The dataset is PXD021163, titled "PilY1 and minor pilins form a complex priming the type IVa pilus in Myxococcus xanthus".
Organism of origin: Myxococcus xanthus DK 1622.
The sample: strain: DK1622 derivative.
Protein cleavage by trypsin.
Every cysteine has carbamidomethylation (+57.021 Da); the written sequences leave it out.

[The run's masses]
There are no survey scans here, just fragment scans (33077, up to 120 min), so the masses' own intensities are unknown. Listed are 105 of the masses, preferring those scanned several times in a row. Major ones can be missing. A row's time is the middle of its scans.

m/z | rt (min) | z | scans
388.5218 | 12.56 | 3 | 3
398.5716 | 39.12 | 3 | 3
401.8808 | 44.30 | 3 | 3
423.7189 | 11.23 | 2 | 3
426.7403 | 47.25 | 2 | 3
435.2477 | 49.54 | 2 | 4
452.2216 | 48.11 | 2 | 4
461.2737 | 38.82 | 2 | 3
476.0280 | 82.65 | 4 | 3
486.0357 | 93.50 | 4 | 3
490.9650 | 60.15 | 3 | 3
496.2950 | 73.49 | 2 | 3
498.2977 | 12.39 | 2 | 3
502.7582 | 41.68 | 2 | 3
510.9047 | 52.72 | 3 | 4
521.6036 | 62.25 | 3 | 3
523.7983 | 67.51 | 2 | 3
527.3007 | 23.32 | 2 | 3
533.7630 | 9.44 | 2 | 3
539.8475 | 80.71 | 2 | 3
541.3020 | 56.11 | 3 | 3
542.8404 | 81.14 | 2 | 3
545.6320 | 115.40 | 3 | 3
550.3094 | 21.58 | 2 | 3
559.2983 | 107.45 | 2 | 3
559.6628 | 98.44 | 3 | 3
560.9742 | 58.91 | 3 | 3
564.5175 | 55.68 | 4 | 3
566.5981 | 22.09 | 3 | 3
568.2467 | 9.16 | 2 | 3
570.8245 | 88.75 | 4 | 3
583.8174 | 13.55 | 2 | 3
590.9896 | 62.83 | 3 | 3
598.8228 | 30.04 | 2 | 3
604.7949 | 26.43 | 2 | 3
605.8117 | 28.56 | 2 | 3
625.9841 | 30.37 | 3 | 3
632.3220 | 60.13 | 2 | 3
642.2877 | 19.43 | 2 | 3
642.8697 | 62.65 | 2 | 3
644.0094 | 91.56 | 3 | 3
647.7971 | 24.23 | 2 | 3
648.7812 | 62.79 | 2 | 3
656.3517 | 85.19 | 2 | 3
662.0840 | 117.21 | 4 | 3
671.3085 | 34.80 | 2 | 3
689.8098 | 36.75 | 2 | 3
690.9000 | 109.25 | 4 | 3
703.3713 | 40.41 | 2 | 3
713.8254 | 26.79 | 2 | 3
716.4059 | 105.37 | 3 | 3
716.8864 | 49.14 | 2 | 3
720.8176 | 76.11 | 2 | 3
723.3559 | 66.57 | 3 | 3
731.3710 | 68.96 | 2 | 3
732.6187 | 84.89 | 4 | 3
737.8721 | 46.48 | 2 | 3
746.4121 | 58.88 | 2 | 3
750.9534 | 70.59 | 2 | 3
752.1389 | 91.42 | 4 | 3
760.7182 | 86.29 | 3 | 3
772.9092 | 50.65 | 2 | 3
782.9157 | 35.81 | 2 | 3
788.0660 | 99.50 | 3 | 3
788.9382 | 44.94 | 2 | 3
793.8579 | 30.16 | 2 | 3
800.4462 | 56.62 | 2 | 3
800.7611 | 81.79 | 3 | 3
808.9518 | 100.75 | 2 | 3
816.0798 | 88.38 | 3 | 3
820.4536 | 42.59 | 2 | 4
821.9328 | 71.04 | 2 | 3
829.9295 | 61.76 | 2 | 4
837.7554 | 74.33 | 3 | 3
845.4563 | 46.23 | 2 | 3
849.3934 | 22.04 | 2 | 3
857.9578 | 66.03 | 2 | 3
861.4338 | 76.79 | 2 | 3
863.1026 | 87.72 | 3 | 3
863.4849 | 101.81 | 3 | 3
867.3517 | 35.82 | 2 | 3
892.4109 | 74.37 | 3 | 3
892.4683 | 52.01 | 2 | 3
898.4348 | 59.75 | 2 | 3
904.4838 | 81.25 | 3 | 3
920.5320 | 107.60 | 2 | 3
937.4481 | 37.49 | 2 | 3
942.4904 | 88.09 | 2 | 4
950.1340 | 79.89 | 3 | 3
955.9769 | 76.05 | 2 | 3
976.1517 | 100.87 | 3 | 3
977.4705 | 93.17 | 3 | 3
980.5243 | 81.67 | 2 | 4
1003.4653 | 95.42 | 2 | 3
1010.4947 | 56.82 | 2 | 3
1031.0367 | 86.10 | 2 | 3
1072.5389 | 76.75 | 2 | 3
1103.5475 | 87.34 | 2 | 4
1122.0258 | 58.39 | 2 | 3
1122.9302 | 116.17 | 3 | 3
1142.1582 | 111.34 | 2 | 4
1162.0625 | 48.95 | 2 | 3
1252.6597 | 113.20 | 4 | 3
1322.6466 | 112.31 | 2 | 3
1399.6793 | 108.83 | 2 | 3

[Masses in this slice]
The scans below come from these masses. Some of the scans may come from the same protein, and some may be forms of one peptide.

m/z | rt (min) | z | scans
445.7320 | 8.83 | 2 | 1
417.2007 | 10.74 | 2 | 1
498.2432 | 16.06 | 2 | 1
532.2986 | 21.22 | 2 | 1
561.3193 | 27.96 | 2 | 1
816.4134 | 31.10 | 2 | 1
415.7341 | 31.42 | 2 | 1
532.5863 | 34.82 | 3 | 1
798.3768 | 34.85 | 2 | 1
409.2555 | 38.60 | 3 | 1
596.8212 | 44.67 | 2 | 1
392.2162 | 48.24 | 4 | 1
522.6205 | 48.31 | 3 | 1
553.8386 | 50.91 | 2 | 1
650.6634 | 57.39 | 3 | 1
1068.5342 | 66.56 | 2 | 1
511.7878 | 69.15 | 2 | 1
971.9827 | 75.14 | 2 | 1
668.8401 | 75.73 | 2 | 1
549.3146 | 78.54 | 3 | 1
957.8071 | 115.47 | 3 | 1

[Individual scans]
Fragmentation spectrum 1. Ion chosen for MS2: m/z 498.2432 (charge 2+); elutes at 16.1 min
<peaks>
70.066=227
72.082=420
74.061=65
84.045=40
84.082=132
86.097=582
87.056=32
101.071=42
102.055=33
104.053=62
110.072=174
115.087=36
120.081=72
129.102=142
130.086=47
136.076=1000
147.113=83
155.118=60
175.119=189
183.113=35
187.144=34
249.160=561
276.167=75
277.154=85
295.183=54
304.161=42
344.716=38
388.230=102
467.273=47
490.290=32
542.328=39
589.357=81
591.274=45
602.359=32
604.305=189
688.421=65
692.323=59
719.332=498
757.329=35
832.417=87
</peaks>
Peak labels: 84.05 (imm(E-18)), 86.10 (imm(L/I)), 102.06 (imm(E)), 136.08 (imm(Y)), 175.12 (y1), 249.16 (a2), 277.15 (b2), 388.23 (y4), 604.31 (y6), 719.33 (y7), 832.42 (y8)
Candidate: YLDSEAAAR, confident, 99%

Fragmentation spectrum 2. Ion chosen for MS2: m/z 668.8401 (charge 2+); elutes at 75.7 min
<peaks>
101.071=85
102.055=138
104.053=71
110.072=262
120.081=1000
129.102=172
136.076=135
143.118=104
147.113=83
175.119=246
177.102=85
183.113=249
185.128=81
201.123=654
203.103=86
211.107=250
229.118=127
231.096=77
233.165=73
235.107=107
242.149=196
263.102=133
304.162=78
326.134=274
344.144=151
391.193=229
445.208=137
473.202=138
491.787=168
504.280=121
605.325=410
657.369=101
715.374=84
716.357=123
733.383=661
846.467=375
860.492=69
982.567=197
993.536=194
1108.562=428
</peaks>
Peak labels: 101.07 (imm(Q)), 102.06 (a1), 120.08 (imm(F)), 175.12 (y1), 201.12 (a2), 211.11 (b2-18), 229.12 (b2), 235.11 (int DF-28), 242.15 (int LQ), 263.10 (int DF), 304.16 (y2), 326.13 (b3-18), 344.14 (b3), 391.19 (y3), 473.20 (b4-18), 504.28 (y4), 605.33 (y5), 715.37 (y6-18), 716.36 (y6-17), 733.38 (y6), 846.47 (y7), 993.54 (y8), 1108.56 (y9)
Candidate: EVDFLQTLSER, confident, 99%

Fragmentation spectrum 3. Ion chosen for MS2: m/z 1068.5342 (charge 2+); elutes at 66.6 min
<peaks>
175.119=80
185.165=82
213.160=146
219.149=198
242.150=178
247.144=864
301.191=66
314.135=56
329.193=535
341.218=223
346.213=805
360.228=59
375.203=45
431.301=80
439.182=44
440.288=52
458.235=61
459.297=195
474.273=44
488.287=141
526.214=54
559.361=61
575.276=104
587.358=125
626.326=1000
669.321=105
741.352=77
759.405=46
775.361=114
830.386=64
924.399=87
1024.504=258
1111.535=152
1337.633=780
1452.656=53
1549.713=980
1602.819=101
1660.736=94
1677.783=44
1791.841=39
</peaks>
Peak labels: 175.12 (y1), 185.17 (int VL-28), 213.16 (int VL), 219.15 (a2), 242.15 (int LQ), 247.14 (b2), 314.14 (int PES), 329.19 (y3), 341.22 (int VLQ), 346.21 (b3), 360.23 (int FVL), 431.30 (a4), 439.18 (int PDPE), 458.24 (y4), 459.30 (b4), 488.29 (int FVLQ), 526.21 (int PDPES), 559.36 (a5), 587.36 (b5), 626.33 (y6), 669.32 (y13^2), 741.35 (y7), 775.36 (y15^2), 830.39 (y16-18^2), 1024.50 (y10), 1111.54 (y11), 1337.63 (y13), 1452.66 (y14), 1549.71 (y15), 1660.74 (y16-17), 1677.78 (y16)
Candidate: VFVLQPDPESPSVDPAEPGR, confident, 99%

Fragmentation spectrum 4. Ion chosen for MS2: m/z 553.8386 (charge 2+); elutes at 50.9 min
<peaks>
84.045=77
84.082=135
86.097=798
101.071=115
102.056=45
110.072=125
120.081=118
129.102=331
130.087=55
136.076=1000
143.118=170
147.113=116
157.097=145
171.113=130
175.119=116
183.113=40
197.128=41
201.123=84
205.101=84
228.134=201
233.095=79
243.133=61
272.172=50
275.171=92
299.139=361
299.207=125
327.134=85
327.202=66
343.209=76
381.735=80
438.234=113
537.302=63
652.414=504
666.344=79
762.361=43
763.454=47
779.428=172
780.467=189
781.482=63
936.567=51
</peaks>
Peak labels: 84.05 (imm(Q-17)), 86.10 (imm(L/I)), 101.07 (imm(Q)), 143.12 (a2), 171.11 (b2), 175.12 (y1), 228.13 (b3), 272.17 (y2), 299.21 (a4), 327.20 (b4), 343.21 (y3), 438.23 (b5-17), 652.41 (y6), 780.47 (y7), 936.57 (y9)
Candidate: GLGVQPVLAPR, confident, 99%

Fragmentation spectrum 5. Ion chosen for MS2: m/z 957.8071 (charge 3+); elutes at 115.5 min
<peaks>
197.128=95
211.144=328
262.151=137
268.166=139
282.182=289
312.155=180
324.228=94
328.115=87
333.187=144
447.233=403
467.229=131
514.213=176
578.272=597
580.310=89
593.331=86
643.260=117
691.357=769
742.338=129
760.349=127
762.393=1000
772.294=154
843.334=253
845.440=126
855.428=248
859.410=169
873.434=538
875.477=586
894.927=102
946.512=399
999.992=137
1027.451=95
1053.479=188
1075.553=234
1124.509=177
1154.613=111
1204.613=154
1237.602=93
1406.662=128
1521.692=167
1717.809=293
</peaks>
Peak labels: 197.13 (int PV), 211.14 (int PL), 262.15 (y2), 268.17 (int GPL), 282.18 (int PIA), 312.16 (int PVD), 324.23 (int PLL), 328.12 (b3-18), 333.19 (y3), 447.23 (y4), 514.21 (int PVDSD), 578.27 (y5), 593.33 (int PIAPVD), 643.26 (int PVDSDE), 691.36 (y6), 742.34 (b7-18), 760.35 (b7), 762.39 (y7), 845.44 (a8), 855.43 (b8-18), 859.41 (y16^2), 873.43 (b8), 875.48 (y8), 894.93 (y17^2), 946.51 (y9), 999.99 (y19^2), 1075.55 (y10), 1154.61 (b11), 1204.61 (y11), 1406.66 (y13), 1521.69 (y14), 1717.81 (y16)
Candidate: EESFGPLLPIAPVDSDEEALALMNASR, confident, 99%

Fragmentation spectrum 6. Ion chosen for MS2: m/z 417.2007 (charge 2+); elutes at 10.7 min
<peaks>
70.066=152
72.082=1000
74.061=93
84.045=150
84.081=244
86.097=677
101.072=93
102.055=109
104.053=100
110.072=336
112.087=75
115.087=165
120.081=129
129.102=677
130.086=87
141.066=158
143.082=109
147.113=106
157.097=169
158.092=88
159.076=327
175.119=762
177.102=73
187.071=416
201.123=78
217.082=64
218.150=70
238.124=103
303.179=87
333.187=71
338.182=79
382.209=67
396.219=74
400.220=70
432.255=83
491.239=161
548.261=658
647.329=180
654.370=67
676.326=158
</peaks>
Peak labels: 72.08 (imm(V)), 84.05 (imm(E-18)), 102.06 (imm(E)), 104.05 (imm(M)), 112.09 (imm(R-17)), 129.10 (int VG-28), 157.10 (int VG), 158.09 (y1-17), 159.08 (a2), 175.12 (y1), 187.07 (b2), 303.18 (y3), 491.24 (y5), 548.26 (y6), 647.33 (y7)
Candidate: GEVGGMAGR, probable, 95%

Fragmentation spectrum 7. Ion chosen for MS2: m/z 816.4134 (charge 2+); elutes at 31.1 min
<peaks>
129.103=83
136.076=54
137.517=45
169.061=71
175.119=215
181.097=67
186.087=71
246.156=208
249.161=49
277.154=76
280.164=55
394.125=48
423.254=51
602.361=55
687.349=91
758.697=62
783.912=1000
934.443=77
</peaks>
Peak labels: 136.08 (imm(Y)), 175.12 (y1), 246.16 (y2), 934.44 (b9)
Candidate: VVGYDISEAMLAHAR, possible, 60%

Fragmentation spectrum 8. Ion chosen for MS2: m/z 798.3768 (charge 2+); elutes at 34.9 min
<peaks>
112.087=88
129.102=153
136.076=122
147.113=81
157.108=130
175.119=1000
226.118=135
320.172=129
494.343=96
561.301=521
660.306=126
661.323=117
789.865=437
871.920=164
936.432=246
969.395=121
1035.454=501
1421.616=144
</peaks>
Peak labels: 112.09 (imm(R-17)), 136.08 (imm(Y)), 157.11 (y1-18), 175.12 (y1), 320.17 (b2), 561.30 (y5), 660.31 (b6), 789.87 (p-17^2), 936.43 (y8), 1035.45 (b9), 1421.62 (b13)
Candidate: RYPGGEPYDLASDR, probable, 90%

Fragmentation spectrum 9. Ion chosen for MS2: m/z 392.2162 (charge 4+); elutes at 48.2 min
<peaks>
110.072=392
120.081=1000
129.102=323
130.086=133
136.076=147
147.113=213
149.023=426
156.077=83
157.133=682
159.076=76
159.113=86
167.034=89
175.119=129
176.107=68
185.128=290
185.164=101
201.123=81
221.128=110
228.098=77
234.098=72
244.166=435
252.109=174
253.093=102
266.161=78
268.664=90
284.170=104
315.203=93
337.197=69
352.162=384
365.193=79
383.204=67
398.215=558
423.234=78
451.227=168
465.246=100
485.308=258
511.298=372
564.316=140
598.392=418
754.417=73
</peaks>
Peak labels: 110.07 (imm(H)), 120.08 (imm(F)), 129.10 (y1-18), 130.09 (y1-17), 147.11 (y1), 159.08 (int TG), 252.11 (int GGH), 253.09 (int DH), 266.16 (y2-18), 284.17 (y2), 352.16 (b3), 365.19 (int LGGH), 398.22 (y4), 423.23 (a4), 451.23 (b4), 465.25 (int DHVL), 511.30 (y5), 564.32 (b5), 754.42 (y8)
Candidate: VDHVLFTGSVLGGHK, confident, 99%

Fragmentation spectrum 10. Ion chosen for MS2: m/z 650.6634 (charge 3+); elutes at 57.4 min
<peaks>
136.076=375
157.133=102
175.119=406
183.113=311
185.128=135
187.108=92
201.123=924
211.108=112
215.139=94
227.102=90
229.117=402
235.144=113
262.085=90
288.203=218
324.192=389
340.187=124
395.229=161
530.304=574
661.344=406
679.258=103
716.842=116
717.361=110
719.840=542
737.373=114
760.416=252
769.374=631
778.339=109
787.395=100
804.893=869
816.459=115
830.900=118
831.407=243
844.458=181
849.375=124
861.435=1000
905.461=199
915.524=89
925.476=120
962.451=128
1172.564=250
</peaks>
Peak labels: 136.08 (imm(Y)), 157.13 (int LA-28), 175.12 (y1), 185.13 (int LA), 201.12 (a2), 211.11 (b2-18), 229.12 (b2), 324.19 (b3-18), 395.23 (b4-18), 530.30 (y5), 661.34 (y6), 719.84 (y12^2), 760.42 (y7), 769.37 (y13^2), 804.89 (y14^2), 861.44 (y15^2), 1172.56 (b10-18)
Candidate: EVLAVYRDEDVMGQVAR, confident, 99%

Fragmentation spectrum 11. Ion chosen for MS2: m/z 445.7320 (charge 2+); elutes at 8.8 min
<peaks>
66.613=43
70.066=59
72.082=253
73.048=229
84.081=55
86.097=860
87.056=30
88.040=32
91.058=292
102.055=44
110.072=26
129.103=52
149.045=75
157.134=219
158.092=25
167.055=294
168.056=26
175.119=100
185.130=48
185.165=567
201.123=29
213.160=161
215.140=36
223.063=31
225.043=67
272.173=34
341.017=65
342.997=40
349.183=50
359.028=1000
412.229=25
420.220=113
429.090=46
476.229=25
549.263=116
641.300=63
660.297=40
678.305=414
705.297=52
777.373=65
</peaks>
Peak labels: 72.08 (imm(V)), 86.10 (imm(L/I)), 102.06 (imm(E)), 158.09 (y1-17), 175.12 (y1), 185.17 (a2), 213.16 (b2), 349.18 (y3), 420.22 (y4), 549.26 (y5), 660.30 (y6-18), 678.31 (y6), 777.37 (y7)
Candidate: LVEEASSR, confident, 99%

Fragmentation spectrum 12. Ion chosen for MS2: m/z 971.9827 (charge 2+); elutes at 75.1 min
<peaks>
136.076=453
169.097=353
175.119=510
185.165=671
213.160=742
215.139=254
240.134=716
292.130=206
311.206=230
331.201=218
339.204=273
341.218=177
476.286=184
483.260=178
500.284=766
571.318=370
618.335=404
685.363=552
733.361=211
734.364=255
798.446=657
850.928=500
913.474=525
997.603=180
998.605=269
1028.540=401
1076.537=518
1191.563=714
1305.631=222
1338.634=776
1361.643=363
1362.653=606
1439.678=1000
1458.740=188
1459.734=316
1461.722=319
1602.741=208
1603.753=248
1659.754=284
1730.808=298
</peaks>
Peak labels: 136.08 (imm(Y)), 169.10 (int AP), 175.12 (y1), 185.17 (a2), 213.16 (b2), 292.13 (int AGY), 341.22 (b4), 483.26 (y4-17), 500.28 (y4), 571.32 (y5), 685.36 (y6), 798.45 (y7), 913.47 (y8), 1076.54 (y9), 1191.56 (y10), 1338.63 (y11), 1439.68 (y12), 1602.74 (y13), 1603.75 (y13 isotope), 1659.75 (y14), 1730.81 (y15)
Candidate: VLAGYTFDYDINAPVER, confident, 99%

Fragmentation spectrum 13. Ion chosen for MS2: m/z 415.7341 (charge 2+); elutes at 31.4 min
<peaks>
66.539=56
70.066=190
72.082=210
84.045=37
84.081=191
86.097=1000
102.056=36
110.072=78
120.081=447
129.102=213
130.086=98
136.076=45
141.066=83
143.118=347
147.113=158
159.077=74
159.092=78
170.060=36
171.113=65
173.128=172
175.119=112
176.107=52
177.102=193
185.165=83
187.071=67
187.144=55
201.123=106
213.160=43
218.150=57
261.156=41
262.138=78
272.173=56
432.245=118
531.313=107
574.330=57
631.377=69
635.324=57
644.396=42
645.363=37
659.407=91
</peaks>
Peak labels: 72.08 (imm(V)), 84.08 (imm(K-17)), 86.10 (imm(L/I)), 129.10 (y1-18), 130.09 (y1-17), 147.11 (y1), 159.08 (a2), 187.07 (b2), 262.14 (y2), 432.25 (y4), 531.31 (y5), 644.40 (y6)
Candidate: ADIVGLDK, confident, 99%

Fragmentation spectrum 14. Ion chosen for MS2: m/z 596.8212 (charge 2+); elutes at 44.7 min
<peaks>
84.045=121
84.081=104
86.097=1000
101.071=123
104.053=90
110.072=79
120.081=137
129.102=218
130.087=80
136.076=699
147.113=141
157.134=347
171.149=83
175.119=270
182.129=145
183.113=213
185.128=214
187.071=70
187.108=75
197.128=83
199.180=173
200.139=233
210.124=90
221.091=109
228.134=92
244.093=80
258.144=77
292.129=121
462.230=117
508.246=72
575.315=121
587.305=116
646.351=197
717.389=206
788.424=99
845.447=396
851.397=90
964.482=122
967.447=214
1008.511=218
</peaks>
Peak labels: 84.05 (imm(E-18)), 86.10 (imm(L/I)), 136.08 (imm(Y)), 157.13 (a2), 175.12 (y1), 185.13 (b2), 221.09 (int YG), 292.13 (int YGA), 462.23 (y4), 575.32 (y5), 646.35 (y6), 717.39 (y7), 788.42 (y8), 845.45 (y9), 1008.51 (y10)
Candidate: ALYGAAALASER, confident, 99%

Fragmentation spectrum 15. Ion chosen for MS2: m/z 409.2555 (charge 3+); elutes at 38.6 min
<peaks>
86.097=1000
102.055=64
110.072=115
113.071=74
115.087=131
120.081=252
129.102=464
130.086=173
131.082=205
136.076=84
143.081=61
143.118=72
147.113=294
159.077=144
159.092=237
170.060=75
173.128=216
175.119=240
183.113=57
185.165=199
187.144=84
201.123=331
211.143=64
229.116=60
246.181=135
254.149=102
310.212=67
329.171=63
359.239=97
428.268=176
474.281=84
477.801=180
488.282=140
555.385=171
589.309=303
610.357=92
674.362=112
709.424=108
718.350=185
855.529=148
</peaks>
Peak labels: 86.10 (imm(L/I)), 129.10 (y1-18), 130.09 (y1-17), 131.08 (a2), 147.11 (y1), 159.08 (b2), 173.13 (y3^2), 183.11 (int SL-18), 201.12 (int SL), 211.14 (int PL), 246.18 (y2), 254.15 (b3-18), 310.21 (int PLV), 428.27 (y8^2), 477.80 (y9^2), 555.39 (y5), 855.53 (y8)
Candidate: ASLVGDKPLVVK, confident, 99%

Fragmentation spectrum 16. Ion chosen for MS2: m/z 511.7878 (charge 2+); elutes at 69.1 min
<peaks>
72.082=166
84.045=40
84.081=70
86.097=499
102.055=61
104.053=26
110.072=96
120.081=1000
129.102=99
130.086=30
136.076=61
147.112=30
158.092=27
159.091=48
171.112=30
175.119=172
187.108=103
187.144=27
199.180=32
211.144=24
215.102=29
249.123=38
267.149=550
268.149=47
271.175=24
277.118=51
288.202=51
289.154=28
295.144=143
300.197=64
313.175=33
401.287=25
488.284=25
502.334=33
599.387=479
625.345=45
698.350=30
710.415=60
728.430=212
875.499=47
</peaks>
Peak labels: 84.05 (imm(E-18)), 86.10 (imm(L/I)), 102.06 (imm(E)), 120.08 (imm(F)), 158.09 (y1-17), 175.12 (y1), 249.12 (int FE-28), 267.15 (a2), 271.18 (y2-17), 277.12 (int FE), 288.20 (y2), 295.14 (b2), 300.20 (y5^2), 401.29 (y3), 502.33 (y4), 599.39 (y5), 710.42 (y6-18), 728.43 (y6), 875.50 (y7)
Candidate: FFEPTLLR, confident, 99%

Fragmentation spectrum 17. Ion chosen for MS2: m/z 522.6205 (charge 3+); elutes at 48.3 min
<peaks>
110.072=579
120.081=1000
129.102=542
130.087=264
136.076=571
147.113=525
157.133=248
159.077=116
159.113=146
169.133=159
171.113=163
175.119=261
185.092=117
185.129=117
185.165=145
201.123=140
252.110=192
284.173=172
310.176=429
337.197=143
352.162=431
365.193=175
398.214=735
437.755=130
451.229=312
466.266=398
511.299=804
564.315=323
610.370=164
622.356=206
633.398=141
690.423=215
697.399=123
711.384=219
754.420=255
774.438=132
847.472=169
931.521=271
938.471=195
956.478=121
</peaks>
Same neutral mass as scan 9, in a different charge state and at about the same time. Recurring here: that scan's b3, b4, b5, y1, y2, y4, y5 and y8.
Peak labels: 110.07 (imm(H)), 120.08 (imm(F)), 129.10 (y1-18), 130.09 (y1-17), 147.11 (y1), 159.08 (int TG), 171.11 (int LG), 252.11 (int GGH), 284.17 (y2), 352.16 (b3), 365.19 (int LGGH), 398.21 (y4), 451.23 (b4), 511.30 (y5), 564.32 (b5), 610.37 (y6), 697.40 (y7), 711.38 (b6), 754.42 (y8), 938.47 (b9-18), 956.48 (b9)
Candidate: VDHVLFTGSVLGGHK, confident, 99%

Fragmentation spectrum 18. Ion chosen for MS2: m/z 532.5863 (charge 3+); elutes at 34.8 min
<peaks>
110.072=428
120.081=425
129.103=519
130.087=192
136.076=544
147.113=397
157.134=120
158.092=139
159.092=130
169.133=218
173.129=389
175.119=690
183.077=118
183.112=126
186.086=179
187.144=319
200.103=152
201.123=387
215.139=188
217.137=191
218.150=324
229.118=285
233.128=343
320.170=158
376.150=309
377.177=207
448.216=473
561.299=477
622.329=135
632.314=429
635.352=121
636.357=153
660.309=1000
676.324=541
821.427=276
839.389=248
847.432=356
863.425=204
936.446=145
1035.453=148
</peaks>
The same neutral mass as scan 8, in a different charge state and at about the same time. Shared peaks include scan 8's b2, b6, b9, y1, y5 and y8.
Peak labels: 136.08 (imm(Y)), 158.09 (y1-17), 175.12 (y1), 201.12 (int DL-28), 229.12 (int DL), 320.17 (b2), 376.15 (int PYD), 377.18 (y3), 448.22 (y4), 561.30 (y5), 632.31 (a6), 660.31 (b6), 676.32 (y6), 839.39 (y7), 936.45 (y8), 1035.45 (b9)
Candidate: RYPGGEPYDLASDR, confident, 99%

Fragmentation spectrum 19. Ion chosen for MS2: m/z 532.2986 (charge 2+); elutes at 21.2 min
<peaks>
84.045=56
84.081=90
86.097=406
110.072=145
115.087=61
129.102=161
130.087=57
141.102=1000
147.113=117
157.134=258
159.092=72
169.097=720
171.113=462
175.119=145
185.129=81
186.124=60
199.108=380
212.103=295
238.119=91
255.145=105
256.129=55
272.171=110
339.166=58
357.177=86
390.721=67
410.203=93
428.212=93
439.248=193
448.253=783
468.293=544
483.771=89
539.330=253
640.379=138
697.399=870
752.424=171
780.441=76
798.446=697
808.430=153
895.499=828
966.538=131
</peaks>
Peak labels: 141.10 (a2), 169.10 (b2), 171.11 (int PT-28), 175.12 (y1), 199.11 (int PT), 238.12 (int PTG-18), 255.15 (y2-17), 256.13 (int PTG), 272.17 (y2), 357.18 (int PTGT), 390.72 (y8-18^2), 428.21 (int PTGTA), 439.25 (y9-18^2), 448.25 (y9^2), 468.29 (y4), 483.77 (y10^2), 539.33 (y5), 640.38 (y6), 697.40 (y7), 780.44 (y8-18), 798.45 (y8), 895.50 (y9), 966.54 (y10)
Candidate: PAPTGTAPVPR, probable, 90%

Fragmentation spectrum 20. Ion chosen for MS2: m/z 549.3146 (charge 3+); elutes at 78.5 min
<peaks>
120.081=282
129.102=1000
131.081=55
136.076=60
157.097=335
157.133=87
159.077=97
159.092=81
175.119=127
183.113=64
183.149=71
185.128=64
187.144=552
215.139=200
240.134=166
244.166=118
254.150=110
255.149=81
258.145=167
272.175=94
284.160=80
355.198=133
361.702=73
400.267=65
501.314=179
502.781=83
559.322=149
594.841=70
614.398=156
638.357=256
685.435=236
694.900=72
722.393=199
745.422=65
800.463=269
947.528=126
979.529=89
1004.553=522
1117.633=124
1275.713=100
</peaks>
Peak labels: 120.08 (imm(F)), 129.10 (a2), 131.08 (int SA-28), 157.10 (b2), 157.13 (int AL-28), 159.08 (int SA), 185.13 (int AL), 187.14 (int TL-28), 215.14 (int TL), 240.13 (b3-18), 244.17 (y2), 258.15 (b3), 400.27 (y3), 501.31 (y4), 502.78 (y9^2), 559.32 (y10^2), 594.84 (y11^2), 614.40 (y5), 638.36 (y12^2), 685.44 (y6), 694.90 (y13^2), 745.42 (y14^2), 800.46 (y7), 947.53 (y8), 1004.55 (y9), 1117.63 (y10), 1275.71 (y12)
Candidate: GVTLSALGFDALTRPK, confident, 99%

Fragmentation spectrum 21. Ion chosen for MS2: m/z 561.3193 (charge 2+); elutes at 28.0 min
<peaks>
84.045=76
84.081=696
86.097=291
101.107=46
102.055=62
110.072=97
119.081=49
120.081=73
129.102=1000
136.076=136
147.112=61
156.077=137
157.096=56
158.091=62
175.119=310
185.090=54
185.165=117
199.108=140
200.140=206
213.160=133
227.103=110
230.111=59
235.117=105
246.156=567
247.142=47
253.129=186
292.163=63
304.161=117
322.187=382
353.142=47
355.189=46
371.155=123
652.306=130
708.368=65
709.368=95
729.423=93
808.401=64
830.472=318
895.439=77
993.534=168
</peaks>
Peak labels: 84.08 (imm(K-17)), 86.10 (imm(L/I)), 101.11 (a1), 136.08 (imm(Y)), 158.09 (y1-17), 175.12 (y1), 246.16 (y2), 292.16 (b2), 729.42 (y7), 830.47 (y8), 993.53 (y9)
Candidate: KYTGLVVDAR, confident, 99%

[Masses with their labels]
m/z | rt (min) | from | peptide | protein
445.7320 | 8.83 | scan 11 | LVEEASSR | SAM-dependent methyltransferase (Q1D0K4)
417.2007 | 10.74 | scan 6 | GEVGGMAGR | Aldehyde dehydrogenase family protein (Q1D9X7)
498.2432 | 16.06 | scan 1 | YLDSEAAAR | SAM-dependent methyltransferase (Q1D0K4)
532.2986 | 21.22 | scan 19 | PAPTGTAPVPR | -
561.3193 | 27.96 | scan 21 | KYTGLVVDAR | Uncharacterized protein (Q1D6E7)
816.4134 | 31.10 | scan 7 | VVGYDISEAMLAHAR (uncertain) | SAM-dependent methyltransferase (Q1D0K4), if the peptide is right
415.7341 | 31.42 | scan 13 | ADIVGLDK | bioA
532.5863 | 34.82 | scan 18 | RYPGGEPYDLASDR | Thioredoxin family protein (Q1DB16)
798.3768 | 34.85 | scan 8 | RYPGGEPYDLASDR | Thioredoxin family protein (Q1DB16)
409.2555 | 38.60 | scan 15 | ASLVGDKPLVVK | Uncharacterized protein (Q1D6E7)
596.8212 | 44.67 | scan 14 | ALYGAAALASER | Uncharacterized protein (Q1D6E7)
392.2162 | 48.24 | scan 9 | VDHVLFTGSVLGGHK | Aldehyde dehydrogenase family protein (Q1D9X7)
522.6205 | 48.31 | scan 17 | VDHVLFTGSVLGGHK | Aldehyde dehydrogenase family protein (Q1D9X7)
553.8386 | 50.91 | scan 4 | GLGVQPVLAPR | Uncharacterized protein (Q1D6E7)
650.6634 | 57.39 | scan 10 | EVLAVYRDEDVMGQVAR | bioA
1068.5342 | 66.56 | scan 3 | VFVLQPDPESPSVDPAEPGR | SAM-dependent methyltransferase (Q1D0K4)
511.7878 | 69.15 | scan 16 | FFEPTLLR | Aldehyde dehydrogenase family protein (Q1D9X7)
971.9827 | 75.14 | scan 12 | VLAGYTFDYDINAPVER | SAM-dependent methyltransferase (Q1D0K4)
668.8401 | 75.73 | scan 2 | EVDFLQTLSER | SAM-dependent methyltransferase (Q1D0K4)
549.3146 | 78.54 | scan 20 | GVTLSALGFDALTRPK | Aldehyde dehydrogenase family protein (Q1D9X7)
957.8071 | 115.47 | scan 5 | EESFGPLLPIAPVDSDEEALALMNASR | Aldehyde dehydrogenase family protein (Q1D9X7)

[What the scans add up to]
- Scans 1, 2, 3, 11 and 12: 5 peptides of SAM-dependent methyltransferase (MXAN_5681, Q1D0K4). These scans cover residues 25-35, 53-60, 120-128, 230-246 and 254-273 of its 294 residues. Scan 7 may belong here too.
- Scans 4, 14, 15 and 21: 4 peptides of Uncharacterized protein (MXAN_3586, Q1D6E7). These scans cover residues 201-221, 229-240 and 259-270 of its 307 residues.
- Scans 5, 6, 9, 16, 17 and 20: 5 peptides of Aldehyde dehydrogenase family protein (MXAN_2326, Q1D9X7). These scans cover residues 85-93, 203-217, 346-353, 364-390 and 440-455 of its 463 residues.
- Scans 10 and 13: 2 peptides of Adenosylmethionine-8-amino-7-oxononanoate aminotransferase (bioA, Q1DFH5). These scans cover residues 4-11 and 333-349 of its 443 residues.